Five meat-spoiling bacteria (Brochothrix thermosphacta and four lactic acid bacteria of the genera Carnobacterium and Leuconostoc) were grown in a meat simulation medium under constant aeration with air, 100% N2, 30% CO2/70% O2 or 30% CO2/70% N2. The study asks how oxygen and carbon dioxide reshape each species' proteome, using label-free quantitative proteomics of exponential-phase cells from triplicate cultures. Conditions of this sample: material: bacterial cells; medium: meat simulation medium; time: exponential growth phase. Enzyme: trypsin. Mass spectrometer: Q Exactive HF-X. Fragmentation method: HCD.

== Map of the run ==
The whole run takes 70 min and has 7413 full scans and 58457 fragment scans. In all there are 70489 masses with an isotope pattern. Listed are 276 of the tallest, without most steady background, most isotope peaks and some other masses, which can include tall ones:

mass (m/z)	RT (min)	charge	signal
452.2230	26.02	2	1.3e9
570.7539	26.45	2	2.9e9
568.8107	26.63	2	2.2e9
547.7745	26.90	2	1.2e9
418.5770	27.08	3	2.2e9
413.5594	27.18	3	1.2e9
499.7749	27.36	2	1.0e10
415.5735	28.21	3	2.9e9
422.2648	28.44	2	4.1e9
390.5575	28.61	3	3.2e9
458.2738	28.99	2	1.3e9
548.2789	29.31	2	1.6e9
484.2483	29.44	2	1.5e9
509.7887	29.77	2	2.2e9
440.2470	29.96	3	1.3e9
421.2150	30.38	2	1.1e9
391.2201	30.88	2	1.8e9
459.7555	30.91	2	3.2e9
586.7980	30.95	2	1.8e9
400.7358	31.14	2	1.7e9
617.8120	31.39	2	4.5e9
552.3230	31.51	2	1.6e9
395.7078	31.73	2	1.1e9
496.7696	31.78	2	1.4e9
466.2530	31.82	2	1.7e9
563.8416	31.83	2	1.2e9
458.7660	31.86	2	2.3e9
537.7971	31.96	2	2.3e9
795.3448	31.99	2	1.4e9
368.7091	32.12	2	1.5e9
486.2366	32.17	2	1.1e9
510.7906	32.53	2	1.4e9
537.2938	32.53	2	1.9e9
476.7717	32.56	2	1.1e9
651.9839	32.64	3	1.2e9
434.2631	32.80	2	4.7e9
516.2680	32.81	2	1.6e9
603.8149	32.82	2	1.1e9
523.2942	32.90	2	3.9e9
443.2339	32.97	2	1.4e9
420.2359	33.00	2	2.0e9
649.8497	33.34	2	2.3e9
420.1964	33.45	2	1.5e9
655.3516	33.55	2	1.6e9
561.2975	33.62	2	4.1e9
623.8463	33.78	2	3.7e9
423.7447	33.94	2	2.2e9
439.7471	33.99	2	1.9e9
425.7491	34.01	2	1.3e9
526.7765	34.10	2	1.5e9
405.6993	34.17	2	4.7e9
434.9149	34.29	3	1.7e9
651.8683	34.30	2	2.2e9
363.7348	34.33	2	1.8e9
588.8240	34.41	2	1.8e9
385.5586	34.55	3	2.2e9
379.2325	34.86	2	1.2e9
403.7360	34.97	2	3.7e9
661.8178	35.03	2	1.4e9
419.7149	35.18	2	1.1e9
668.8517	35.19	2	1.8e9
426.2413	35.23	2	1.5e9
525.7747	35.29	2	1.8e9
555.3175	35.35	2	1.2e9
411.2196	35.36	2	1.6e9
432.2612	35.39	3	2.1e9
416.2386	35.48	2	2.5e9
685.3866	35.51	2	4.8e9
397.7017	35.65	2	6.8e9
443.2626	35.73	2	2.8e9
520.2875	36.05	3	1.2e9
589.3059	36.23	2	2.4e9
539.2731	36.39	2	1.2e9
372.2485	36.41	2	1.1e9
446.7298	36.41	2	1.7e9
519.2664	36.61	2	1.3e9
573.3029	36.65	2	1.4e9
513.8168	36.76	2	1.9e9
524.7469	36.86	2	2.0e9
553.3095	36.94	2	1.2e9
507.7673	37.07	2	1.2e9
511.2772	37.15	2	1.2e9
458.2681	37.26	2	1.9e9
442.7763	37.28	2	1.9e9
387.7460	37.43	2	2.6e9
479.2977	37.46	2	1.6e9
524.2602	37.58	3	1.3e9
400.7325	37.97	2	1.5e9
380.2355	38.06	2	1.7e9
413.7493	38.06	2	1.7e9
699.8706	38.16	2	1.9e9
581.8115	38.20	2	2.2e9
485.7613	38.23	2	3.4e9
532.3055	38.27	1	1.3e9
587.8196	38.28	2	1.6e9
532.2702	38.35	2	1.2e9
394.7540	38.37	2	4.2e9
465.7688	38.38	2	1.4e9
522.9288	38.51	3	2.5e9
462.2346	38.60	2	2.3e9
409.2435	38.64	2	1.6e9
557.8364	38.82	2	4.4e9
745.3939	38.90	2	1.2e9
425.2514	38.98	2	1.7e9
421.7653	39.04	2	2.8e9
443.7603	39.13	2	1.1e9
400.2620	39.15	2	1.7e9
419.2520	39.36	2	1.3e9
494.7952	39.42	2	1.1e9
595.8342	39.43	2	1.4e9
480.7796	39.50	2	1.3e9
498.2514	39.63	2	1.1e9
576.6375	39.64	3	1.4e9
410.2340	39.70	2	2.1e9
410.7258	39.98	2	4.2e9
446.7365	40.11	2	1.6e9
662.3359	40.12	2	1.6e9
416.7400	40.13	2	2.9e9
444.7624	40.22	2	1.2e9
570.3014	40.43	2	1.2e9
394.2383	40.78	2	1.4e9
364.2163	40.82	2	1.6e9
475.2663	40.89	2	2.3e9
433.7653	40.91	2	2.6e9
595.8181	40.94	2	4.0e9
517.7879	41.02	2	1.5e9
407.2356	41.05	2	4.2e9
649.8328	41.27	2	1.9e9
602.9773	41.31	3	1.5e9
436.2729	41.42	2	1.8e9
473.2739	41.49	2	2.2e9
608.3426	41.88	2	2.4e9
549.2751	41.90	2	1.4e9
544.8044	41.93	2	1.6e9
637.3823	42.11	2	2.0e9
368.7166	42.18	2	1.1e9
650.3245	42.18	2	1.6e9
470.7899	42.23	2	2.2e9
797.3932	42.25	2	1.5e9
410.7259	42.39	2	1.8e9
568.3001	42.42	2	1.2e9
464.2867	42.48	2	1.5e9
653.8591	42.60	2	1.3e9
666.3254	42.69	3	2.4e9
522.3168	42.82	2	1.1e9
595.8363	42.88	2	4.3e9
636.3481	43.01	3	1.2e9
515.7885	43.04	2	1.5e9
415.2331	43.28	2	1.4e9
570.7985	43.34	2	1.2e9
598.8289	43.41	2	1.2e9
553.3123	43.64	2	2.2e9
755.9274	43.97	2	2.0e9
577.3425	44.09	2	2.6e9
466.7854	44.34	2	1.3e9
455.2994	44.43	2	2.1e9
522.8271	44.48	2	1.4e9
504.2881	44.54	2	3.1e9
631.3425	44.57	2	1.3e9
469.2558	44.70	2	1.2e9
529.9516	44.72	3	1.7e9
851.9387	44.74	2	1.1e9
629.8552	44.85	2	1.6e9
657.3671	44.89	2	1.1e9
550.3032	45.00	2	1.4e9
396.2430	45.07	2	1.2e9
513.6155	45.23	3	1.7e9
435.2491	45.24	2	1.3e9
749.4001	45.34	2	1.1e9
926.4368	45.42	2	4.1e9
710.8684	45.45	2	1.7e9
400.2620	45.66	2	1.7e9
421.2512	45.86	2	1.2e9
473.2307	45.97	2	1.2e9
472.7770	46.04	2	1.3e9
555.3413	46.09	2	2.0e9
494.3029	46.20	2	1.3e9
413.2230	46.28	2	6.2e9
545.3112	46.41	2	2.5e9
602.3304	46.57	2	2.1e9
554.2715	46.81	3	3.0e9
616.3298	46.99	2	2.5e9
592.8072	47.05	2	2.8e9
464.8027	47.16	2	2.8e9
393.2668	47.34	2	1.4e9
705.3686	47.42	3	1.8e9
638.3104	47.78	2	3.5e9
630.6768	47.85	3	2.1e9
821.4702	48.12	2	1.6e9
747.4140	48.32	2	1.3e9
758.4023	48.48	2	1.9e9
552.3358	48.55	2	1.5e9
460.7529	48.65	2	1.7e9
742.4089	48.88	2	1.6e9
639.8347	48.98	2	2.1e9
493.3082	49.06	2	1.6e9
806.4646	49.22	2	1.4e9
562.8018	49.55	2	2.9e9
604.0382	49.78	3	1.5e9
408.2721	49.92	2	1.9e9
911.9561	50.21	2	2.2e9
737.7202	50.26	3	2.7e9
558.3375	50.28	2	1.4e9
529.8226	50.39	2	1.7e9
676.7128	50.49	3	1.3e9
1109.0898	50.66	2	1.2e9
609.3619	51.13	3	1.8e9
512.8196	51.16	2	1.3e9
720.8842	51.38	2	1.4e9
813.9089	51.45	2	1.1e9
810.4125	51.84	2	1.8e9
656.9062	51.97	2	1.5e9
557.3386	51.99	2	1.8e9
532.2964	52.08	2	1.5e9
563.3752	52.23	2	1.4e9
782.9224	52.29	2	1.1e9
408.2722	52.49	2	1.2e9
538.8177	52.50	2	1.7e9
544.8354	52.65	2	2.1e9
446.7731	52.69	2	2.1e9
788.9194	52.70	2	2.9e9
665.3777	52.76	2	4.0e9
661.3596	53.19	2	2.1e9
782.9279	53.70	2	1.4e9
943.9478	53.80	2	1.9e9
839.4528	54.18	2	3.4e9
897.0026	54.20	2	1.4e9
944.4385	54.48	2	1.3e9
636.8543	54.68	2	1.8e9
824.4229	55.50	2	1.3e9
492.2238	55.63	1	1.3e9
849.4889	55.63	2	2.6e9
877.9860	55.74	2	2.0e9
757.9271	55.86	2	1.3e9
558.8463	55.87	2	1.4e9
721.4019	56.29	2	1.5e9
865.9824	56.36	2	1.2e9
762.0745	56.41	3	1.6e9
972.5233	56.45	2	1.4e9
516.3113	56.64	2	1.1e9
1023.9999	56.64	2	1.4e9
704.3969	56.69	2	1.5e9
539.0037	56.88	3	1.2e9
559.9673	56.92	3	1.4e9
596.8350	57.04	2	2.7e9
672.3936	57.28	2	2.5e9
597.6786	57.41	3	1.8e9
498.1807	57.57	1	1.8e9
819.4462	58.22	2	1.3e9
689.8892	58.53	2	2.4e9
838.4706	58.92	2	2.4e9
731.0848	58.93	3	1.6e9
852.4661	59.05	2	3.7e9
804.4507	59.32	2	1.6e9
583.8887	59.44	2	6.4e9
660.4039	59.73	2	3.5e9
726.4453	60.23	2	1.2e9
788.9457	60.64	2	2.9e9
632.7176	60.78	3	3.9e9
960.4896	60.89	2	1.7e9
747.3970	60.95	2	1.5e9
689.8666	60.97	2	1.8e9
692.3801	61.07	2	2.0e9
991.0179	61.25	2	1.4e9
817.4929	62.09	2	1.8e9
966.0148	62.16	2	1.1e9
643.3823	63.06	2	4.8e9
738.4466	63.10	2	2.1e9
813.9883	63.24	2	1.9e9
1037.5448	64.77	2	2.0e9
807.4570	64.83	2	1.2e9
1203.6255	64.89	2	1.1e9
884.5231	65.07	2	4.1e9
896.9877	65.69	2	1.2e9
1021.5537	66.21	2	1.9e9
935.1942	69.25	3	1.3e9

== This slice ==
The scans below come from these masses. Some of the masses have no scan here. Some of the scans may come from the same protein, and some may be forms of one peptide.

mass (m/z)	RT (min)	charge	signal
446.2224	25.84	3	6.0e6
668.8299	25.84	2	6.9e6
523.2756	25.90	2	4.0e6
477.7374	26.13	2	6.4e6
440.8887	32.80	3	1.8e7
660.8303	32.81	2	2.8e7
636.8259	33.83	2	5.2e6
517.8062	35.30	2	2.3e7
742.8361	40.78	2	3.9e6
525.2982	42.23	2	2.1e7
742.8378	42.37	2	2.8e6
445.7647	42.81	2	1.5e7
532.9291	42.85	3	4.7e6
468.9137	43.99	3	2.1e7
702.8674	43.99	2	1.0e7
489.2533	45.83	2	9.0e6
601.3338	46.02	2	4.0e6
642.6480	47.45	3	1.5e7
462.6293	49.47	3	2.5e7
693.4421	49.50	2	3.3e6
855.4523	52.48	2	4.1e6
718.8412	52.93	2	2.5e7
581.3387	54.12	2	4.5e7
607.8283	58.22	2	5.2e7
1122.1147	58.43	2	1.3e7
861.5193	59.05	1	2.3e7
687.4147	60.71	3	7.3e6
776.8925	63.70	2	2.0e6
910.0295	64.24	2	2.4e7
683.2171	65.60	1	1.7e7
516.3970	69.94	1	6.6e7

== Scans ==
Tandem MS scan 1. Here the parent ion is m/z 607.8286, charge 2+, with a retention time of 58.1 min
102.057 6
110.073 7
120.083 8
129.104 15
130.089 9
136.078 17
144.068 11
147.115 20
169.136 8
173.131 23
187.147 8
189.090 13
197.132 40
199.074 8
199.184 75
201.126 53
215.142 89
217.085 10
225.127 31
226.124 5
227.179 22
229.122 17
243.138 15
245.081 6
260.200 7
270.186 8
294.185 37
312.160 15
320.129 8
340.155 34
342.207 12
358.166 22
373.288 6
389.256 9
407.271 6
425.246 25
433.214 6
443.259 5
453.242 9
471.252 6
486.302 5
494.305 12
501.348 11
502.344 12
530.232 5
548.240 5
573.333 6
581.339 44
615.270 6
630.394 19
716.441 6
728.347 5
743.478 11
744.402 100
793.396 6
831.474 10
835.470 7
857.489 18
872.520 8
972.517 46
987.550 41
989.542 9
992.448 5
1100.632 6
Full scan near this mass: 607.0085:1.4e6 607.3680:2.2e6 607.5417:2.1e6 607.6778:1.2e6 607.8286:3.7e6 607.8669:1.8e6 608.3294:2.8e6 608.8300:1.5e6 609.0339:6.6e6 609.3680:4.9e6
Fragment assignments: y1 +K at 147.115 | y2 +F at 294.185 | y3 +I at 407.271 | y4 +S at 494.305 | y5 +S at 581.339 | y6 +Y at 744.402 | y7 +I at 857.489 | y8 +D at 972.517 | b2 +EL at 243.138 | b3 +D at 358.166 | b4 +I at 471.252 | y1-H2O at 129.104 | y1-NH3 at 130.089 | b2-H2O at 225.127 | b3-H2O at 340.155 | b4-H2O at 453.242 | a1 at 102.057 | a2 at 215.142 | a4 at 443.259 | internal-SI-CO at 173.131 | internal-SI at 201.126 | internal-LD at 229.122 | Imm-F at 120.083 | Imm-Y at 136.078
Assignment: ELDIYSSIFK - 99%
Apparently also in the isolation window: LLDEIEGALLK [z=2] - b2 at 227.179 | y2 at 260.200 | b3 at 342.207 | y3 at 373.288 | y5 at 501.348 | y6 at 630.394 | y7 at 743.478 | y8 at 872.520 | y9 at 987.550 | y10 at 1100.632

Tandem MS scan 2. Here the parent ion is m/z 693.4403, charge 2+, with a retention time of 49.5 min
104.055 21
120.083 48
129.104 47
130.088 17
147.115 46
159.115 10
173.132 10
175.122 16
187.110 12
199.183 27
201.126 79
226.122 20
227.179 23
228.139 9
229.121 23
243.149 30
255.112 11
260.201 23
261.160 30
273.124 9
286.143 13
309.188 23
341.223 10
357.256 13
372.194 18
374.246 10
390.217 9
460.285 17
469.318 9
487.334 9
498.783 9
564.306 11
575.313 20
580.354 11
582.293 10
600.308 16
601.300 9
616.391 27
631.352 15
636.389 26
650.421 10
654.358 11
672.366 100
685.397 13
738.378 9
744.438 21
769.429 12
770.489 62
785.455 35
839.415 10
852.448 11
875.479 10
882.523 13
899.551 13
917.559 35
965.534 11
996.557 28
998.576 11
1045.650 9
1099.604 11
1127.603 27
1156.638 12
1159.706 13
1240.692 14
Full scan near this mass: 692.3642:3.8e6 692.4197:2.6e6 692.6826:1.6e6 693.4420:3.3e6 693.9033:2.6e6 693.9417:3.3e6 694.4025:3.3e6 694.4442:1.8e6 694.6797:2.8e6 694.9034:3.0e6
Fragment assignments: y1 +K at 147.115 | y2 +N at 261.160 | y3 +I at 374.246 | y4 +L at 487.334 | y7 +PSV at 770.489 | y8 +F at 917.559 | y9 +K at 1045.650 | y10 +N at 1159.706 | y10^2+ at 580.354 | b2 +IL at 227.179 | b3 +N at 341.223 | b4 +K at 469.318 | b5 +F at 616.391 | b8 +PSV at 899.551 | y1-H2O at 129.104 | y1-NH3 at 130.088 | y2-H2O at 243.149 | b8-NH3 at 882.523 | a2 at 199.183 | internal-NKF at 390.217 | Imm-F at 120.083
Assignment: ILNKFPSVLINK - 99%
Apparently also in the isolation window: DRVIVEGINMIK [z=2] - y2 at 260.201 | b7 at 769.429 | b9 at 996.557 | b10 at 1127.603 | b11 at 1240.692

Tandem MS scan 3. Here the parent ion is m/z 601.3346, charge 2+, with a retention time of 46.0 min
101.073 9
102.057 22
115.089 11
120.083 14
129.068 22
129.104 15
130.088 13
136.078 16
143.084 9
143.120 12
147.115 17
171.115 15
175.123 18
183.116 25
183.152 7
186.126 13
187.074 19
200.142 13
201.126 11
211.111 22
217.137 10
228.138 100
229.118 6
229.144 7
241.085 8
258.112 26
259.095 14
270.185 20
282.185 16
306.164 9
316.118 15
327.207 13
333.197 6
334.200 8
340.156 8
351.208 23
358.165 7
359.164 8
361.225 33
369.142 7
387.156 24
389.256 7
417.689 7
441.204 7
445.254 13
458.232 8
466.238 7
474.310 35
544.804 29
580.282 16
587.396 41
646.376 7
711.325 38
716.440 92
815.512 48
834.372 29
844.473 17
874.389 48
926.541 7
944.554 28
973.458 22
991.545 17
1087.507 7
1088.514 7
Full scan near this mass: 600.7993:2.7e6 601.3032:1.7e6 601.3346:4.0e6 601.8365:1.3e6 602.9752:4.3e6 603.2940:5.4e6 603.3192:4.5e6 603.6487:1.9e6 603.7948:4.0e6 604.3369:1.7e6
Fragment assignments: y1 +R at 175.123 | y3 +SV at 361.225 | y4 +I at 474.310 | y5 +I at 587.396 | y6 +E at 716.440 | y7 +V at 815.512 | y8 +E at 944.554 | b2 +AG at 129.068 | b3 +E at 258.112 | b4 +E at 387.156 | y8-H2O at 926.541 | b4-H2O at 369.142 | a2 at 101.073 | a4 at 359.164 | internal-GEE at 316.118 | internal-EEV-H2O at 340.156 | internal-EEV at 358.165 | Imm-E at 102.057
Assignment: AGEEVEIISVR - 99%

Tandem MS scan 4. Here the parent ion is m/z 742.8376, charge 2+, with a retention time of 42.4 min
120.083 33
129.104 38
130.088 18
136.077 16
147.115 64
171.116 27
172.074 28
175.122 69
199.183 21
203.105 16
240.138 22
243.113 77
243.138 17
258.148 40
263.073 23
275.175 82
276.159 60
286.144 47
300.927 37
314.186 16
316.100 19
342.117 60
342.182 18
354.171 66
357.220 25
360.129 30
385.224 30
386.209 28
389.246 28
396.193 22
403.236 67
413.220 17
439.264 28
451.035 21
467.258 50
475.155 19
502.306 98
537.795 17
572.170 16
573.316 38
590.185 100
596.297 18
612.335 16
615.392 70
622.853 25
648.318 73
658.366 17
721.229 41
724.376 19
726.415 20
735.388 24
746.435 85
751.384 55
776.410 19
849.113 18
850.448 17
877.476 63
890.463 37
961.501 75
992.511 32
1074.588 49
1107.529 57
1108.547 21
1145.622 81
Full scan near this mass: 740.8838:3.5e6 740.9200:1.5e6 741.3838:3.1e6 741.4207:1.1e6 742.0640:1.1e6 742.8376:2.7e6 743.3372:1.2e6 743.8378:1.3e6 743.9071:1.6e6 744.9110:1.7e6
Fragment assignments: y1 +K at 147.115 | y3 +GA at 275.175 | y4 +Q at 403.236 | y5 +V at 502.306 | y6 +I at 615.392 | y7 +M at 746.435 | y8 +M at 877.476 | y9 +D at 992.511 | y10 +D at 1107.529 | y1-H2O at 129.104 | y1-NH3 at 130.088 | y3-NH3 at 258.148 | y4-H2O at 385.224 | y4-NH3 at 386.209 | b3-H2O at 360.129 | b4-H2O at 475.155 | b5-H2O at 590.185 | b6-H2O at 721.229 | a2 at 203.105
Assignment: ETM[+15.9949]DDMMIVQGAK - 99%

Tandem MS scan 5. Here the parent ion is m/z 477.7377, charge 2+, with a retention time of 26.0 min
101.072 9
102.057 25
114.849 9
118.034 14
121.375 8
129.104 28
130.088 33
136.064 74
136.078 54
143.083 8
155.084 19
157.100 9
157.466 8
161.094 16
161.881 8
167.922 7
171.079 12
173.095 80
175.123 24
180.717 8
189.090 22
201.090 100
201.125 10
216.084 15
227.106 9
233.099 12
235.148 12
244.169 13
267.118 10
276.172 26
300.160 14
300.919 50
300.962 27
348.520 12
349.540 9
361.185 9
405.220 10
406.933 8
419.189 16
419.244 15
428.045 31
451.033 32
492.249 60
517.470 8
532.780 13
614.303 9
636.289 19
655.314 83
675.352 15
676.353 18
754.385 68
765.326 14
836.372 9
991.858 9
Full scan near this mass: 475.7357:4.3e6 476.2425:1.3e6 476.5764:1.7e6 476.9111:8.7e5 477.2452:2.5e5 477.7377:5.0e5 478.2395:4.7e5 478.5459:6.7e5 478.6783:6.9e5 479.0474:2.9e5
Fragment assignments: y1 +R at 175.123 | y2 +T at 276.172 | y3 +E at 405.220 | y4 +S at 492.249 | y5 +Y at 655.314 | y6 +V at 754.385 | b2 +AE at 201.090 | b3 +V at 300.160 | a2 at 173.095 | Imm-E at 102.057 | Imm-Y at 136.078
Assignment: AEVYSETR - 98%

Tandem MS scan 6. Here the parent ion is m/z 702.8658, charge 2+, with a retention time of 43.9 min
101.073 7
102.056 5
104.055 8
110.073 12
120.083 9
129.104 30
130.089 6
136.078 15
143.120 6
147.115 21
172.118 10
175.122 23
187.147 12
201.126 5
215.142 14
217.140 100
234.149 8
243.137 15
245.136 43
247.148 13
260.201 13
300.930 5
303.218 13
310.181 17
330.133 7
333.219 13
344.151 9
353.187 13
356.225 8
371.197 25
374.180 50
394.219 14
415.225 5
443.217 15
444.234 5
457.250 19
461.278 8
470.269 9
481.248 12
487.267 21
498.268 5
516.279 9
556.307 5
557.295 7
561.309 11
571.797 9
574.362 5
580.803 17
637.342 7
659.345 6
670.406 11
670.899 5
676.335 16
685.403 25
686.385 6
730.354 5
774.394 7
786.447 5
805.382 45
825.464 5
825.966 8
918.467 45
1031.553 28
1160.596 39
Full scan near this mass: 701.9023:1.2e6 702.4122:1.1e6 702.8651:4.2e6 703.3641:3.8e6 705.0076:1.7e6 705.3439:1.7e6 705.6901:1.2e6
Fragment assignments: y1 +R at 175.122 | y2 +K at 303.218 | y4 +EE at 561.309 | y5 +D at 676.335 | y6 +E at 805.382 | y7 +I at 918.467 | y8 +L at 1031.553 | y8^2+ at 516.279 | y9 +E at 1160.596 | y9^2+ at 580.803 | y10^2+ +I at 637.342 | b2 +MI at 245.136 | b3 +E at 374.180 | b4 +L at 487.267 | y9-H2O^2+ at 571.797 | a2 at 217.140 | internal-IE-CO at 215.142 | internal-IE at 243.137 | internal-IEL at 356.225 | Imm-E at 102.056 | Imm-M at 104.055
Assignment: MIELIEDEEKR - 99%

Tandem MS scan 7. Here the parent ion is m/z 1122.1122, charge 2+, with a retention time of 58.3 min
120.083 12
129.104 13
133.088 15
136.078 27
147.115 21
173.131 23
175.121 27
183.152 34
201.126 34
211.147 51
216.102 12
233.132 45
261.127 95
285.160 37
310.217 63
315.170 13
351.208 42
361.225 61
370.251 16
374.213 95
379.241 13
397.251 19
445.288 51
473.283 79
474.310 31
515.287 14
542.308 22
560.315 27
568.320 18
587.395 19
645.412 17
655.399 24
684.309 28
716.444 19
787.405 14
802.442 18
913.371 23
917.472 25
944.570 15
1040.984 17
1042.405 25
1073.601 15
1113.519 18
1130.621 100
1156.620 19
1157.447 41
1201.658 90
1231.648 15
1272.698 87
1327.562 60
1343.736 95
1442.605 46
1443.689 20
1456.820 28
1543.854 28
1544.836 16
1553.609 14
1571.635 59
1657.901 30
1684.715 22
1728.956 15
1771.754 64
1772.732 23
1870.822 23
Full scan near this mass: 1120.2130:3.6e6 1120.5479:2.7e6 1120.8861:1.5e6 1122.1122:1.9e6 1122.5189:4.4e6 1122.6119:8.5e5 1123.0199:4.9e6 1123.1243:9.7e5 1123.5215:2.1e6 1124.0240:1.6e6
Compared with scan 3, this peptide measures about 1041.56 Da heavier. The peaks in common include that scan's y1, y3, y4, y5 and y6.
Fragment assignments: y1 +R at 175.121 | y3 +SV at 361.225 | y4 +I at 474.310 | y5 +I at 587.395 | y6 +E at 716.444 | y9 +EEV at 1073.601 | y10 +G at 1130.621 | y11 +A at 1201.658 | y12 +A at 1272.698 | y13 +A at 1343.736 | y14 +L at 1456.820 | y15 +S at 1543.854 | y16 +N at 1657.901 | b2 +TV at 201.126 | b5 +VNT at 515.287 | b8 +ANS at 787.405 | b6-H2O at 568.320 | a2 at 173.131 | internal-VNT at 315.170
Assignment: TVVNTANSLAAAGEEVEIISVR - 99%

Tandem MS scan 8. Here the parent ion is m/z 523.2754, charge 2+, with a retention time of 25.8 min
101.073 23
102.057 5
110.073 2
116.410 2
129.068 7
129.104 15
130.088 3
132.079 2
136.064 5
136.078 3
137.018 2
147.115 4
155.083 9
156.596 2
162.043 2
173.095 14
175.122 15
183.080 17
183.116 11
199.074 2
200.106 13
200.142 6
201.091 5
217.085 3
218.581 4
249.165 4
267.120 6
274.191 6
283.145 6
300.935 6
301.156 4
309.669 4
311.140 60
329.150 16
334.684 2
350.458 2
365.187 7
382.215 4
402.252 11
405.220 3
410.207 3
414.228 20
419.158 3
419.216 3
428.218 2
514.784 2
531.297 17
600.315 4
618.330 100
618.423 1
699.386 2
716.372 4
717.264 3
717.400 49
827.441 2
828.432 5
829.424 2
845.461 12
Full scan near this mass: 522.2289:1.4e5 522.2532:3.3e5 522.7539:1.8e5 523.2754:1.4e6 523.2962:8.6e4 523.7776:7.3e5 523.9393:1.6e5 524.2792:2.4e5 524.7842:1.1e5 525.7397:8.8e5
Fragment assignments: y1 +R at 175.122 | y2 +V at 274.191 | y3 +Q at 402.252 | y4 +E at 531.297 | y5 +S at 618.330 | y5^2+ at 309.669 | y6 +V at 717.400 | y7 +Q at 845.461 | b2 +EA at 201.091 | b3 +Q at 329.150 | b4 +V at 428.218 | y5-H2O at 600.315 | y6-H2O at 699.386 | y7-NH3 at 828.432 | y7-H2O^2+ at 414.228 | b2-H2O at 183.080 | b3-H2O at 311.140 | b4-H2O at 410.207 | a1 at 102.057 | a2 at 173.095 | a3 at 301.156 | internal-SE-H2O at 199.074 | internal-AQ at 200.106 | internal-SE at 217.085 | Imm-Q at 101.073
Assignment: EAQVSEQVR - 99%

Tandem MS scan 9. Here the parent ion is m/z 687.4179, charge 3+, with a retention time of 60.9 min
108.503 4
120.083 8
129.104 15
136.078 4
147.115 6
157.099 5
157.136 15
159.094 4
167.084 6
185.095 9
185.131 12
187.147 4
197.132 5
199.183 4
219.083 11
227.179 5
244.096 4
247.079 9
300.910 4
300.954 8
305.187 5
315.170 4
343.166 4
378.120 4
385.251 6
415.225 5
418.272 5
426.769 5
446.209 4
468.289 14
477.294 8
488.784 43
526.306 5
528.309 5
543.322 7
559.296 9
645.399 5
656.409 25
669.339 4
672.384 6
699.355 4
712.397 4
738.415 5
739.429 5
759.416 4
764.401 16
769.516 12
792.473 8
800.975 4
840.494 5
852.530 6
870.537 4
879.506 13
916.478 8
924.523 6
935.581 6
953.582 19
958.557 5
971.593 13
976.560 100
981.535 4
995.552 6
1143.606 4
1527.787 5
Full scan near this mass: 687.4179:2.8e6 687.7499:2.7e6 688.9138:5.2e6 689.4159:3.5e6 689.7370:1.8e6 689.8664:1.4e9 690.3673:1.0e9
Fragment assignments: y1 +K at 147.115 | y3 +SA at 305.187 | y4 +L at 418.272 | y6 +NL at 645.399 | y7 +F at 792.473 | y8 +S at 879.506 | y9 +P at 976.560 | y9^2+ at 488.784 | b5 at 543.322 | b6 +L at 656.409 | b7^2+ +I at 385.251 | b8 +T at 870.537 | b9 +T at 971.593 | y1-H2O at 129.104 | y9-H2O at 958.557 | b8-H2O at 852.530 | b8-H2O^2+ at 426.769 | b9-H2O at 953.582 | b9-H2O^2+ at 477.294 | internal-PS-CO at 157.099 | internal-PS-H2O at 167.084 | internal-PS at 185.095 | internal-LI-CO at 199.183 | internal-LI at 227.179 | internal-SDVL at 415.225 | internal-PSFN at 446.209 | internal-PSFNL at 559.296 | internal-PSFNLL at 672.384 | Imm-F at 120.083
Assignment: LKSDVLITTIPSFNLLSAK - 99%
Apparently also in the isolation window: DMMASVLETTFK [z=2] - b2 at 247.079 | b3 at 378.120 | y6 at 738.415 | y8 at 924.523 | y9 at 995.552

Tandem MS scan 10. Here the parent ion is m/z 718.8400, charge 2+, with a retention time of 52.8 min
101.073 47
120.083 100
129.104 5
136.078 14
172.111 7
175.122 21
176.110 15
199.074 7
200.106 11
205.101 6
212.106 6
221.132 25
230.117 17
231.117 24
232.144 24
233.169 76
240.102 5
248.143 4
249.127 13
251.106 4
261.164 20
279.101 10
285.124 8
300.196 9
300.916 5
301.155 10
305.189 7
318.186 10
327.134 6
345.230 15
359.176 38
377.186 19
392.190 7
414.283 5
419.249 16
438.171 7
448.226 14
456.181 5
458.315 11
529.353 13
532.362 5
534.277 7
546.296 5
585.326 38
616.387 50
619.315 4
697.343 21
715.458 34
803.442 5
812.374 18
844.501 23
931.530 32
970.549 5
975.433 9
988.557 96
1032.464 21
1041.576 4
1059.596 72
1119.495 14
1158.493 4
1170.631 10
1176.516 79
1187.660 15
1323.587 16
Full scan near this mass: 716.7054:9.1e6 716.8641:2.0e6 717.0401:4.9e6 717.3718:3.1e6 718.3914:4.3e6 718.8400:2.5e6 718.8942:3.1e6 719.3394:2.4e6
Fragment assignments: y1 +R at 175.122 | y3 +LM at 419.249 | y4 +D at 534.277 | y5 +Y at 697.343 | y6 +D at 812.374 | y7 +Y at 975.433 | y8 +G at 1032.464 | y9 +S at 1119.495 | y10 +G at 1176.516 | y11 +F at 1323.587 | b2 +IF at 261.164 | b3 +G at 318.186 | a2 at 233.169 | internal-YDL at 392.190 | Imm-F at 120.083 | Imm-Y at 136.078
Assignment: IFGSGYDYDLMR - 99%

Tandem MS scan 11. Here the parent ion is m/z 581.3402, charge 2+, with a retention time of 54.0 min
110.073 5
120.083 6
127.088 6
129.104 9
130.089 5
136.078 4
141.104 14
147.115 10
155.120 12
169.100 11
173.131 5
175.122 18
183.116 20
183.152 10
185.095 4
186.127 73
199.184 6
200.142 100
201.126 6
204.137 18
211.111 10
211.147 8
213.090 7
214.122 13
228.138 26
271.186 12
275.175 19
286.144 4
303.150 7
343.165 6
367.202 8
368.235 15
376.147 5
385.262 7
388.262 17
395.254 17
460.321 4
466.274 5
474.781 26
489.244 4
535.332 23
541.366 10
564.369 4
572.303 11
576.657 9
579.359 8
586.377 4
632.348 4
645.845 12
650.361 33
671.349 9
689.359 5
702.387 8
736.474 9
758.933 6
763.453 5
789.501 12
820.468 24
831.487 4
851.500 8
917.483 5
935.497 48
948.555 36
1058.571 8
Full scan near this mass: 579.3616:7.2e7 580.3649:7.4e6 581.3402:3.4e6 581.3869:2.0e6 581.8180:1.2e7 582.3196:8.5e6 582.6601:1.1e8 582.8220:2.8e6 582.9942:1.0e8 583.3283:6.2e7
Fragment assignments: y1 +K at 147.115 | y4 +TVL at 460.321 | y6 +YL at 736.474 | y7 +D at 851.500 | y8 +P at 948.555 | y8^2+ at 474.781 | b2 +NV at 214.122 | y1-H2O at 129.104 | y1-NH3 at 130.089 | a2 at 186.127 | internal-PDYL at 489.244 | internal-PDYLTV at 689.359 | Imm-Y at 136.078
Assignment: NVPDYLTVLK - 99%

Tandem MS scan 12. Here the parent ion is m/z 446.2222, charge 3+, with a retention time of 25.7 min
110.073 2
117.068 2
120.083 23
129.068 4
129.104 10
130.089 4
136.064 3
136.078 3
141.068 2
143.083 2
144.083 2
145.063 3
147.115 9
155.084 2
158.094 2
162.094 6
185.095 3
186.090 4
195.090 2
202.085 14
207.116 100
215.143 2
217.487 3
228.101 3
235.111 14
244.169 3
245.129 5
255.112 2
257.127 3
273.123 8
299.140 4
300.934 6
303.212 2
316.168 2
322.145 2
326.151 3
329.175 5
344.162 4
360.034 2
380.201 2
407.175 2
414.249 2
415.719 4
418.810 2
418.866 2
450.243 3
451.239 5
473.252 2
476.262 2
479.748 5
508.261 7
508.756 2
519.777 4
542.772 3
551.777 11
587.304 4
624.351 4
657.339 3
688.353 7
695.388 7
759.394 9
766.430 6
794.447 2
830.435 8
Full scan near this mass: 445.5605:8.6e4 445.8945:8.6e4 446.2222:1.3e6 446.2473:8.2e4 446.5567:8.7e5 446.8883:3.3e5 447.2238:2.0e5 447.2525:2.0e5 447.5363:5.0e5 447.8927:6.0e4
Fragment assignments: y1 +K at 147.115 | y4 +M[+15.9949]GV at 450.243 | y5 +H at 587.304 | y6 +T at 688.353 | y7 +A at 759.394 | y7^2+ at 380.201 | y8 +A at 830.435 | y8^2+ at 415.719 | y9^2+ +A at 451.239 | y10^2+ +G at 479.748 | y11^2+ +G at 508.261 | y12^2+ +S at 551.777 | b2 +SF at 235.111 | b3 +S at 322.145 | y1-H2O at 129.104 | y1-NH3 at 130.089 | y8-CH4SO at 766.430 | y11-CH4SO^2+ at 476.262 | y12-CH4SO^2+ at 519.777 | y12-H2O^2+ at 542.772 | a2 at 207.116 | internal-SG-CO at 117.068 | internal-GA at 129.068 | internal-AA at 143.083 | internal-SG at 145.063 | internal-GGA at 186.090 | internal-SGG at 202.085 | internal-GGAA at 257.127 | internal-SGGA at 273.123 | Imm-H at 110.073 | Imm-F at 120.083
Assignment: SFSGGAAATHM[+15.9949]GVK - 99%

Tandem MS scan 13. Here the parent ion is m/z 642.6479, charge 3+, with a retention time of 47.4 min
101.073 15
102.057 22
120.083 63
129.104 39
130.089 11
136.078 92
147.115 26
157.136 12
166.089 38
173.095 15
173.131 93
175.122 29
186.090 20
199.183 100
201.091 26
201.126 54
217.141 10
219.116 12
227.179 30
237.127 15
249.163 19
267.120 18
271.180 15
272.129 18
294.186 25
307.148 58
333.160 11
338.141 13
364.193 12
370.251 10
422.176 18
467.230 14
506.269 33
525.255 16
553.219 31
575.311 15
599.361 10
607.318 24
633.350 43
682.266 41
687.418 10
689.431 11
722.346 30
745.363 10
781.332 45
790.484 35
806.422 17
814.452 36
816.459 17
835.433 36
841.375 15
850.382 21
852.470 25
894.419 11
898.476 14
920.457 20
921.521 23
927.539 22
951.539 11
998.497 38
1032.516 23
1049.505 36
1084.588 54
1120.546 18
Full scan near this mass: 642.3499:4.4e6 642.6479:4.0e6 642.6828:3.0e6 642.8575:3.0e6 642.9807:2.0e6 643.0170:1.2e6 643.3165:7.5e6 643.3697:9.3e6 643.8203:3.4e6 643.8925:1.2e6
Fragment assignments: y1 +K at 147.115 | y2 +C[+57.0215] at 307.148 | y3 +D at 422.176 | y4 +M at 553.219 | y5 +E at 682.266 | y6 +V at 781.332 | y7 +I at 894.419 | y14^2+ at 850.382 | b2 +LI at 227.179 | b9 at 1032.516 | y1-H2O at 129.104 | y1-NH3 at 130.089 | y14-H2O^2+ at 841.375 | a2 at 199.183 | Imm-E at 102.057 | Imm-F at 120.083
Assignment: LIENDKDGFIVEMDC[+57.0215]K - 99%

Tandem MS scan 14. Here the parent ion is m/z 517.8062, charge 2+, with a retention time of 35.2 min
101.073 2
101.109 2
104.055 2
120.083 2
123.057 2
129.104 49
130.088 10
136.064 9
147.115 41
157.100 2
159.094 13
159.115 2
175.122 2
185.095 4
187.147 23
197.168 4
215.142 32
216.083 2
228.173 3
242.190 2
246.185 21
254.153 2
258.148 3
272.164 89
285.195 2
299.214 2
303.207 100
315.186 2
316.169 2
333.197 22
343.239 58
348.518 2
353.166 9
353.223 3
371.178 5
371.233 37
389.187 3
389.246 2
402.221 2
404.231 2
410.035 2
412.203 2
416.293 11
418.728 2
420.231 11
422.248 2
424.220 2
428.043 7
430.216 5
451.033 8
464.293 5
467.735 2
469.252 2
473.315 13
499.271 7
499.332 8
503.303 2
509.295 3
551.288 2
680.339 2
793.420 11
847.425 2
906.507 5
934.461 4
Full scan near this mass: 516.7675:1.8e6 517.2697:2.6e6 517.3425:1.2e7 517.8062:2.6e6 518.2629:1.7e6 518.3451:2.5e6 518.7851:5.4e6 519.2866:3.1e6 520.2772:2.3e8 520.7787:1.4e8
Fragment assignments: y1 +K at 147.115 | y3 +FQ at 422.248 | y4 +E at 551.288 | y5 +E at 680.339 | y6 +L at 793.420 | y7 +I at 906.507 | b2 +KI at 242.190 | y1-H2O at 129.104 | y1-NH3 at 130.088 | y2-NH3 at 258.148 | a1 at 101.109 | precursor-NH3^2+ at 509.295 | Imm-Q at 101.073 | Imm-F at 120.083
Assignment: KILEEFQK - 90%

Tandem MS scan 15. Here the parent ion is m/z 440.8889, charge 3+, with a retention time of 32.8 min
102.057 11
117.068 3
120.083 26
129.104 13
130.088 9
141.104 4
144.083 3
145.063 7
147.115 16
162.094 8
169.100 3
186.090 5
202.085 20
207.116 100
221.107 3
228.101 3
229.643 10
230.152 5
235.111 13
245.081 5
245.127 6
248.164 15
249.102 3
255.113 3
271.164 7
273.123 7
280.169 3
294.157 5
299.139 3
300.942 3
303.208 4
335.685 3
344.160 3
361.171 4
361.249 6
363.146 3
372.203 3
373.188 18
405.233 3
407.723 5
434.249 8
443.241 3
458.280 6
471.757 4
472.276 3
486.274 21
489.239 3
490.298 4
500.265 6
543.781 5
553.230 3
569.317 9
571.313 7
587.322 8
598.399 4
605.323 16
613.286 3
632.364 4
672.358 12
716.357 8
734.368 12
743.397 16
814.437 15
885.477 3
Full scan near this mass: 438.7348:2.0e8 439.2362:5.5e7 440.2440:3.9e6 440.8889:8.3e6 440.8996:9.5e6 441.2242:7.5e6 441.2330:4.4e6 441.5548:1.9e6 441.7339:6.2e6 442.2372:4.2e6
Relative to scan 12, this peptide measures about 16.00 Da lighter. Shared peaks include that scan's b2 and y1. Shifted by that mass, divided by the ion's charge: scan 12's y4 to 434.249, y5 to 571.313, y6 to 672.358, y7 to 743.397, y7^2+ to 372.203.
Fragment assignments: y1 +K at 147.115 | y3 +GV at 303.208 | y4 +M at 434.249 | y5 +H at 571.313 | y6 +T at 672.358 | y7 +A at 743.397 | y7^2+ at 372.203 | y8 +A at 814.437 | y8^2+ at 407.723 | y9 +A at 885.477 | y9^2+ at 443.241 | y10^2+ +G at 471.757 | y11^2+ +G at 500.265 | y12^2+ +S at 543.781 | b2 +SF at 235.111 | y1-H2O at 129.104 | y1-NH3 at 130.088 | a2 at 207.116 | internal-SG-CO at 117.068 | internal-SG at 145.063 | internal-GGA at 186.090 | internal-SGG at 202.085 | internal-SGGA at 273.123 | Imm-F at 120.083
Assignment: SFSGGAAATHMGVK - 99%
Apparently also in the isolation window: TRDLTEDELTK [z=3] - y2 at 248.164 | y3 at 361.249 | b3 at 373.188 | b4 at 486.274 | y4 at 490.298 | b5 at 587.322 | y5 at 605.323 | y6 at 734.368

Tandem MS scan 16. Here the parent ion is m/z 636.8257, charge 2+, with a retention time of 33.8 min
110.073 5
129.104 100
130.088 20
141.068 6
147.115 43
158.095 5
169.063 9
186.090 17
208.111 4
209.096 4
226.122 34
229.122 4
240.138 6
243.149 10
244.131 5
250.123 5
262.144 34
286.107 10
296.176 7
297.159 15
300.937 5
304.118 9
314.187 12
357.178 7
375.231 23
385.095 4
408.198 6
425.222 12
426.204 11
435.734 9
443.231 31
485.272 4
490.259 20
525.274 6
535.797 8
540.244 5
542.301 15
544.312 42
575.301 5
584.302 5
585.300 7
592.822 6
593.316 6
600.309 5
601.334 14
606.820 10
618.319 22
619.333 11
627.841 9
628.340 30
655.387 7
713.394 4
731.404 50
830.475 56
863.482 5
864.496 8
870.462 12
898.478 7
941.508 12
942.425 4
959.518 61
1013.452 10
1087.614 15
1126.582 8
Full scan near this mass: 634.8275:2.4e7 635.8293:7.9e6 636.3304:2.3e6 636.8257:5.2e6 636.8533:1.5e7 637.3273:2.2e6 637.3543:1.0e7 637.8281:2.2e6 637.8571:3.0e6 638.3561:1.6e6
Fragment assignments: y1 +K at 147.115 | y7 at 870.462 | y7^2+ at 435.734 | y8^2+ +V at 485.272 | y10^2+ +SE at 593.316 | b3 +SSE at 304.118 | b5 +VH at 540.244 | b8 +C[+57.0215]IE at 942.425 | b9 +A at 1013.452 | y1-H2O at 129.104 | y1-NH3 at 130.088 | y10-H2O^2+ at 584.302 | b3-H2O at 286.107 | Imm-H at 110.073
Assignment: SSEVHC[+57.0215]IEAIK - 90%
Apparently also in the isolation window: ANKEVLQDIDK [z=2] - b2 at 186.090 | y2 at 262.144 | b3 at 314.187 | y3 at 375.231 | b4 at 443.231 | y4 at 490.259 | b5 at 542.301 | y5 at 618.319 | b6 at 655.387 | y6 at 731.404 | y7 at 830.475 | b8 at 898.478 | y8 at 959.518 | y9 at 1087.614 | b10 at 1126.582

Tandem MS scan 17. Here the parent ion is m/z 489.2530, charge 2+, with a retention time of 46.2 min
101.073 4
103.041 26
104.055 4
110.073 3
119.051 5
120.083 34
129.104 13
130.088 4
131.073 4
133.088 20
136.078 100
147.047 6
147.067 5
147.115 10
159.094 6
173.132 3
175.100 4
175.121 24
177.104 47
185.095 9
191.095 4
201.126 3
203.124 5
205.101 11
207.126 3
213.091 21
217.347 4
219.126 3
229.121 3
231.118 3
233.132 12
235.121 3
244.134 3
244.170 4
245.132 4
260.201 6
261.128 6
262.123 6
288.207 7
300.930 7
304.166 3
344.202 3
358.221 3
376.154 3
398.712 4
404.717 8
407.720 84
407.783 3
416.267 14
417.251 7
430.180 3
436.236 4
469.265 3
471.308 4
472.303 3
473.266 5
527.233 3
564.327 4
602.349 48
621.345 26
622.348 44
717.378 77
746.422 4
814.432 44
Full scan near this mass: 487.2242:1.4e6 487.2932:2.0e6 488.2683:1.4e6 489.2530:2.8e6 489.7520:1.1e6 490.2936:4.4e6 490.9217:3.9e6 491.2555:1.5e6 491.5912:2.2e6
Fragment assignments: y1 +R at 175.121 | y2 +L at 288.207 | y3 +Q at 416.267 | y4 +W at 602.349 | y5 +D at 717.378 | y6 +P at 814.432 | y6^2+ at 407.720 | b2 +YP at 261.128 | b3 +D at 376.154 | y6-H2O^2+ at 398.712 | a2 at 233.132 | internal-PD-CO at 185.095 | internal-PD at 213.091 | internal-DWQ at 430.180 | internal-PDWQ at 527.233 | Imm-Q at 101.073 | Imm-Y at 136.078 | Imm-W at 159.094
Assignment: YPDWQLR - 99%

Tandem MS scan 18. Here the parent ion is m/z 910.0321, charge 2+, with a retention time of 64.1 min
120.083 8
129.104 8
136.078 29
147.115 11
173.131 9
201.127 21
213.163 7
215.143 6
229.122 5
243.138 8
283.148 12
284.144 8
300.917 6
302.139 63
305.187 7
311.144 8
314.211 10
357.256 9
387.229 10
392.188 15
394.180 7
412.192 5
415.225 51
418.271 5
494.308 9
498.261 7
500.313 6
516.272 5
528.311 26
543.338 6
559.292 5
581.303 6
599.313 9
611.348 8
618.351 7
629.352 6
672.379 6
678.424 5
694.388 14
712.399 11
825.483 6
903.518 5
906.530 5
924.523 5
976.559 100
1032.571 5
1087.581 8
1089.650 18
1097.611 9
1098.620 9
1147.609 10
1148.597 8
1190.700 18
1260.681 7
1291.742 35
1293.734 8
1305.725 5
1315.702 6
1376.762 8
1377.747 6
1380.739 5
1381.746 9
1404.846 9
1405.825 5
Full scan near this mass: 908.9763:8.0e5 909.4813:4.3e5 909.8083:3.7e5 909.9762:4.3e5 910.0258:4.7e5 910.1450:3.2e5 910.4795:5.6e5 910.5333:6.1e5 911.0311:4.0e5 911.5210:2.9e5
Relative to scan 9, this peptide measures about 241.18 Da lighter. The peaks in common include scan 9's y1, y3, y4 and y9. Moved by the same mass: scan 9's b5 to 302.139 (b3 here), b6 to 415.225 (b4 here), b8 to 629.352 (b6 here).
Fragment assignments: y1 +K at 147.115 | y3 +SA at 305.187 | y4 +L at 418.271 | y9 at 976.559 | y10 +I at 1089.650 | y11 +T at 1190.700 | y12 +T at 1291.742 | b3 +SDV at 302.139 | b4 +L at 415.225 | b5 +I at 528.311 | b6 +T at 629.352 | y1-H2O at 129.104 | y2-NH3 at 201.127 | b6-H2O at 611.348 | b7-H2O at 712.399 | b8-H2O at 825.483 | a4 at 387.229 | a5 at 500.313 | internal-VL at 213.163 | internal-IT at 215.143 | internal-LLS at 314.211 | internal-PSFNL at 559.292 | internal-PSFNLL at 672.379 | Imm-F at 120.083
Assignment: SDVLITTIPSFNLLSAK - 99%
Apparently also in the isolation window: LDYLDLYMIHWPIK [z=2] - b2 at 229.122 | y3 at 357.256 | b3 at 392.188 | y4 at 543.338 | y7 at 924.523 | y10 at 1315.702

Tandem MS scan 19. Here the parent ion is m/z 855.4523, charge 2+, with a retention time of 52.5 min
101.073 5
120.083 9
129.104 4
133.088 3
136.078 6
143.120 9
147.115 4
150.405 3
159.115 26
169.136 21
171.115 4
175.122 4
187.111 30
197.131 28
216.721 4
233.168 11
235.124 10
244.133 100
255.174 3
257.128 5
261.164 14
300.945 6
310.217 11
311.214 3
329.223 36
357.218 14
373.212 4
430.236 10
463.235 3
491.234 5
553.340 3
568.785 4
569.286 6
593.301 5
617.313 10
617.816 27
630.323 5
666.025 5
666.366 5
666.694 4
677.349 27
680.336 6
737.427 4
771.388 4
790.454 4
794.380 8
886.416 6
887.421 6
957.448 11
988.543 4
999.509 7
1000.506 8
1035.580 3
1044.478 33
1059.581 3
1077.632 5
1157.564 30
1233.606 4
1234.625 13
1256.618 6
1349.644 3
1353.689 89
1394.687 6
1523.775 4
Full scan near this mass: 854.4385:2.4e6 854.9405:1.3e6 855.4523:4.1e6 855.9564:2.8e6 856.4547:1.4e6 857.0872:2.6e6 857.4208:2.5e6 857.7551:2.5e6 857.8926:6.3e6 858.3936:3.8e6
Fragment assignments: y1 +K at 147.115 | y3 +PE at 373.212 | y4 +G at 430.236 | y5 +Y at 593.301 | y6 +S at 680.336 | y7 +N at 794.380 | y8 +Y at 957.448 | y9 +S at 1044.478 | y10 +I at 1157.564 | y12 +PV at 1353.689 | y12^2+ at 677.349 | b2 +SV at 187.111 | b3 +G at 244.133 | b4 +L at 357.218 | b6 +PV at 553.340 | y1-H2O at 129.104 | a2 at 159.115 | a4 at 329.223 | internal-GL-CO at 143.120 | internal-PV-CO at 169.136 | internal-GL at 171.115 | internal-PV at 197.131 | internal-LPV at 310.217 | Imm-Y at 136.078
Assignment: SVGLPVISYNSYGPEK - 99%

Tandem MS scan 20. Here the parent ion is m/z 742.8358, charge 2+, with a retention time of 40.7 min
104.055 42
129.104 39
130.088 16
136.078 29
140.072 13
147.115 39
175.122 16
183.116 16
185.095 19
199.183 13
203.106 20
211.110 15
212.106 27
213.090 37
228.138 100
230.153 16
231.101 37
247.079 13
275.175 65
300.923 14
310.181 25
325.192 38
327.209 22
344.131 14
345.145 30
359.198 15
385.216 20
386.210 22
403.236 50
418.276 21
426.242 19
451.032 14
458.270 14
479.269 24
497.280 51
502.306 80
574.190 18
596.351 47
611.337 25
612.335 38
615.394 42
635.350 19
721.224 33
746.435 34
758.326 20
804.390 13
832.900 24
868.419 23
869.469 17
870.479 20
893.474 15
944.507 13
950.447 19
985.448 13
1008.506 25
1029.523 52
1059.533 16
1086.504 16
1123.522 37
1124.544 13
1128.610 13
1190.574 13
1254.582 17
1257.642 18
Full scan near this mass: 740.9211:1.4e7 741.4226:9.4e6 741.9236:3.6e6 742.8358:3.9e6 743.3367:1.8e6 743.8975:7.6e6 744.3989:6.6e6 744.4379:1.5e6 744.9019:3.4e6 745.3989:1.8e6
Same precursor as scan 4, but 2 min earlier. A modification may sit on another residue here, which would move the fragments between the two sites. Recurring here: scan 4's y1, y3, y4, y5, y6 and y7.
Fragment assignments: y1 +K at 147.115 | y3 +GA at 275.175 | y4 +Q at 403.236 | y5 +V at 502.306 | y6 +I at 615.394 | y7 +M at 746.435 | y8 +M[+15.9949] at 893.474 | y9 +D at 1008.506 | y10 +D at 1123.522 | y11 +M at 1254.582 | b2 +ET at 231.101 | y1-H2O at 129.104 | y1-NH3 at 130.088 | y4-NH3 at 386.210 | y9-CH4SO at 944.507 | y10-CH4SO at 1059.533 | y11-CH4SO at 1190.574 | b2-H2O at 213.090 | b3-H2O at 344.131 | b5-H2O at 574.190 | b6-H2O at 721.224 | a2 at 203.106 | Imm-M at 104.055
Assignment: ETMDDM[+15.9949]MIVQGAK - 98%

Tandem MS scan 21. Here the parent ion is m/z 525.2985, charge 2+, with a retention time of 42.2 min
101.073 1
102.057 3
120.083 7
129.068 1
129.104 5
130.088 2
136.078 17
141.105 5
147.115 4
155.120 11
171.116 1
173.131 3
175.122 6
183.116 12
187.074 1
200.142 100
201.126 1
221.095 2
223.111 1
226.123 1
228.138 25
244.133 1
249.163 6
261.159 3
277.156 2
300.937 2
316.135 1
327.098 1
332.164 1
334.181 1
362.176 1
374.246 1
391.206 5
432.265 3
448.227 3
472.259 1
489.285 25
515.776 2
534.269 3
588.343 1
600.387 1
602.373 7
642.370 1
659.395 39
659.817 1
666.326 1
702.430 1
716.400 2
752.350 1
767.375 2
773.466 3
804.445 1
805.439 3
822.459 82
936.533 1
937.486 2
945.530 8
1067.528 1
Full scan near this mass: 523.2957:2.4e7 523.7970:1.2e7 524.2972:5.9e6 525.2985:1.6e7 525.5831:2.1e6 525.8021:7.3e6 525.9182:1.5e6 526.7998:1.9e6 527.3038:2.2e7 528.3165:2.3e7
Fragment assignments: y1 +R at 175.122 | y4 +GTV at 432.265 | y5 +G at 489.285 | y6 +I at 602.373 | y7 +G at 659.395 | y8 +Y at 822.459 | b2 +NI at 228.138 | b3 +Y at 391.206 | b4 +G at 448.227 | y5-NH3 at 472.259 | y7-NH3 at 642.370 | y8-H2O at 804.445 | y8-NH3 at 805.439 | a2 at 200.142 | internal-GI at 171.116 | internal-TV-CO at 173.131 | internal-TV-H2O at 183.116 | internal-TV at 201.126 | internal-YG at 221.095 | internal-IY-CO at 249.163 | internal-IY at 277.156 | internal-IYG at 334.181 | Imm-Y at 136.078
Assignment: NIYGIGGTVR - 99%

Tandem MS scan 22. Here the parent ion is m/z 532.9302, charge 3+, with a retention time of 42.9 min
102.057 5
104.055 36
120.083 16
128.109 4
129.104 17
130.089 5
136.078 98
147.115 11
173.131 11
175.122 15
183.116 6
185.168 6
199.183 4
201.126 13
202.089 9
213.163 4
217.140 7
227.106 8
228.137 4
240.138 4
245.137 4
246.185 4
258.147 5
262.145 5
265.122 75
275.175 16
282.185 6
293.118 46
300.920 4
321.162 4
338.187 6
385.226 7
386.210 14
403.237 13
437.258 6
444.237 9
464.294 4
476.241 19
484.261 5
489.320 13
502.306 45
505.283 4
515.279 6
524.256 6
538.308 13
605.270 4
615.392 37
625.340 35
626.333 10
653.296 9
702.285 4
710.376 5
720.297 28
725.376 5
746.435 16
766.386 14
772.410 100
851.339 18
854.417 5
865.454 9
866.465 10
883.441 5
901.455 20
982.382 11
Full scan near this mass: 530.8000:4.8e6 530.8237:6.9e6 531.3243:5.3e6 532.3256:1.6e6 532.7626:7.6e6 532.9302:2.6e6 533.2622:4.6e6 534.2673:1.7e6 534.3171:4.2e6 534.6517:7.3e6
Compared with scan 4, the neutral mass is about 112.11 Da heavier. Shared peaks include scan 4's y1, y3, y4, y5, y6 and y7.
Fragment assignments: y1 +K at 147.115 | y3 +GA at 275.175 | y4 +Q at 403.237 | y5 +V at 502.306 | y6 +I at 615.392 | y7 +M at 746.435 | b2 +KE at 258.147 | b5 +TMD at 605.270 | b6 +D at 720.297 | b7 +M at 851.339 | b8 +M at 982.382 | y1-H2O at 129.104 | y1-NH3 at 130.089 | y2-NH3 at 201.126 | y4-H2O at 385.226 | y4-NH3 at 386.210 | b2-H2O at 240.138 | b6-H2O at 702.285 | Imm-E at 102.057 | Imm-M at 104.055
Assignment: KETMDDMMIVQGAK - 99%
Apparently also in the isolation window: YEFSTVYR [z=2] - y1 at 175.122 | b2 at 293.118 | y2 at 338.187 | y3 at 437.258 | y4 at 538.308 | y5 at 625.340 | y6 at 772.410 | y7 at 901.455

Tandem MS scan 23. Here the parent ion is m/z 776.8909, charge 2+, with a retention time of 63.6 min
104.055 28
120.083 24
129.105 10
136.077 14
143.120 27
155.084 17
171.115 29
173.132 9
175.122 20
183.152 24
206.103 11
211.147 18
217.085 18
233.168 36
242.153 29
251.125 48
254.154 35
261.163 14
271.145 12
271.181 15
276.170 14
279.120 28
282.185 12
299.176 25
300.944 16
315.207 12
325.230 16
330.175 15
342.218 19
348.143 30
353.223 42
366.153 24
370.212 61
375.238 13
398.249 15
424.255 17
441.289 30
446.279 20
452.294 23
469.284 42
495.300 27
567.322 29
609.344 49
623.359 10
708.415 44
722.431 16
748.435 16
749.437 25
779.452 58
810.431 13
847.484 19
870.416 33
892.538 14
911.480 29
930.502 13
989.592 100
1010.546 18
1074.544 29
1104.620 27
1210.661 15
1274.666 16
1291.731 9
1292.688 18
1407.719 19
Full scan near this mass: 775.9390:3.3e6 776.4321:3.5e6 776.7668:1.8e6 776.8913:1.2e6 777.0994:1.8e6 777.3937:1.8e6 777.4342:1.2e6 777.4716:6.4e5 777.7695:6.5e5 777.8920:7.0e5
Fragment assignments: y1 +R at 175.122 | y6 at 810.431 | y7 +T at 911.480 | y8 +Y at 1074.544 | y10 +SL at 1274.666 | b2 +MF at 279.120 | b3 +S at 366.153 | y2-NH3 at 271.181 | y7-CH4SO at 847.484 | y8-CH4SO at 1010.546 | y10-CH4SO at 1210.661 | b3-H2O at 348.143 | a2 at 251.125 | Imm-M at 104.055 | Imm-F at 120.083 | Imm-Y at 136.077
Assignment: MFSLYTDFM[+15.9949]LIR - 99%
Apparently also in the isolation window: AVAAGVPGVVVDGMDPLAVYAVTR [z=3] - b2 at 171.115 | b3 at 242.153 | y2 at 276.170 | b5 at 370.212 | y3 at 375.238 | y4 at 446.279 | b6 at 469.284 | y5 at 609.344 | b8 at 623.359 | y6 at 708.415 | b9 at 722.431 | y7 at 779.452 | y8 at 892.538 | y9 at 989.592 | y10 at 1104.620 | y12 at 1292.688 | y13 at 1407.719

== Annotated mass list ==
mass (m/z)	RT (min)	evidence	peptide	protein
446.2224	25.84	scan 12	SFSGGAAATHM[+15.9949]GVK	menG
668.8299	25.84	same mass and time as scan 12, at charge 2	SFSGGAAATHM[+15.9949]GVK	menG
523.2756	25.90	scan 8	EAQVSEQVR	MarR family transcriptional regulator (A0A1D2KIB3)
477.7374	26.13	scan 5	AEVYSETR	Glycosyltransferase family 4 protein (A0A1D2KXV3)
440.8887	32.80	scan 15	SFSGGAAATHMGVK	menG
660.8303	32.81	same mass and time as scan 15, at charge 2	SFSGGAAATHMGVK	menG
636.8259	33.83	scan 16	SSEVHC[+57.0215]IEAIK	MarR family transcriptional regulator (A0A1D2KIB3)
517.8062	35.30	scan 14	KILEEFQK	Glycosyltransferase family 4 protein (A0A1D2KXV3)
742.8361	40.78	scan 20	ETMDDM[+15.9949]MIVQGAK	menG
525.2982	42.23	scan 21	NIYGIGGTVR	Glycosyltransferase family 4 protein (A0A1D2KXV3)
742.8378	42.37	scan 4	ETM[+15.9949]DDMMIVQGAK	menG
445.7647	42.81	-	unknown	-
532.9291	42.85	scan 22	KETMDDMMIVQGAK	menG
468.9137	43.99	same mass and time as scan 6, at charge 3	MIELIEDEEKR	Glycosyltransferase family 4 protein (A0A1D2KXV3)
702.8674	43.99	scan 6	MIELIEDEEKR	Glycosyltransferase family 4 protein (A0A1D2KXV3)
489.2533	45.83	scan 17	YPDWQLR	Glycosyltransferase family 4 protein (A0A1D2KXV3)
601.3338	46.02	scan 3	AGEEVEIISVR	Glycosyltransferase family 4 protein (A0A1D2KXV3)
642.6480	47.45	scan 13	LIENDKDGFIVEMDC[+57.0215]K	Glycosyltransferase family 4 protein (A0A1D2KXV3)
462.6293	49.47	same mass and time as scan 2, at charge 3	ILNKFPSVLINK	Glycosyltransferase family 4 protein (A0A1D2KXV3)
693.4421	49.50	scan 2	ILNKFPSVLINK	Glycosyltransferase family 4 protein (A0A1D2KXV3)
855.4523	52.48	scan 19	SVGLPVISYNSYGPEK	Glycosyltransferase family 4 protein (A0A1D2KXV3)
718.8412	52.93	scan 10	IFGSGYDYDLMR	Glycosyltransferase family 4 protein (A0A1D2KXV3)
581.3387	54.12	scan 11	NVPDYLTVLK	menG
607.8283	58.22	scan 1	ELDIYSSIFK	Glycosyltransferase family 4 protein (A0A1D2KXV3)
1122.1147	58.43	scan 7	TVVNTANSLAAAGEEVEIISVR	Glycosyltransferase family 4 protein (A0A1D2KXV3)
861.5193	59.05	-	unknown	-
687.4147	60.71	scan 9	LKSDVLITTIPSFNLLSAK	Glycosyltransferase family 4 protein (A0A1D2KXV3)
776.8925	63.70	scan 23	MFSLYTDFM[+15.9949]LIR	Glycosyltransferase family 4 protein (A0A1D2KXV3)
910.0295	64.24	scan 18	SDVLITTIPSFNLLSAK	Glycosyltransferase family 4 protein (A0A1D2KXV3)
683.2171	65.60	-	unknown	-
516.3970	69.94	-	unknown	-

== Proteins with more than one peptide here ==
- Scans 1, 2, 3, 5, 6, 7, 9, 10, 13, 14, 17, 18, 19, 21 and 23: 15 peptides of Glycosyltransferase family 4 protein (CNY62_02900, A0A1D2KXV3). These scans cover residues 9-40, 78-89, 96-107, 112-130, 174-183, 236-254, 274-281, 303-334, 341-351 and 362-369 of its 383 residues.
- Scans 4, 11, 12, 15, 20 and 22: 4 peptides of Demethylmenaquinone methyltransferase (menG, A0A1D2JWW0). These scans cover residues 43-56, 134-143 and 226-239 of its 241 residues.
- Scans 8 and 16: 2 peptides of MarR family transcriptional regulator (CNY62_00785, A0A1D2KIB3). These scans cover residues 4-12 and 35-45 of its 155 residues.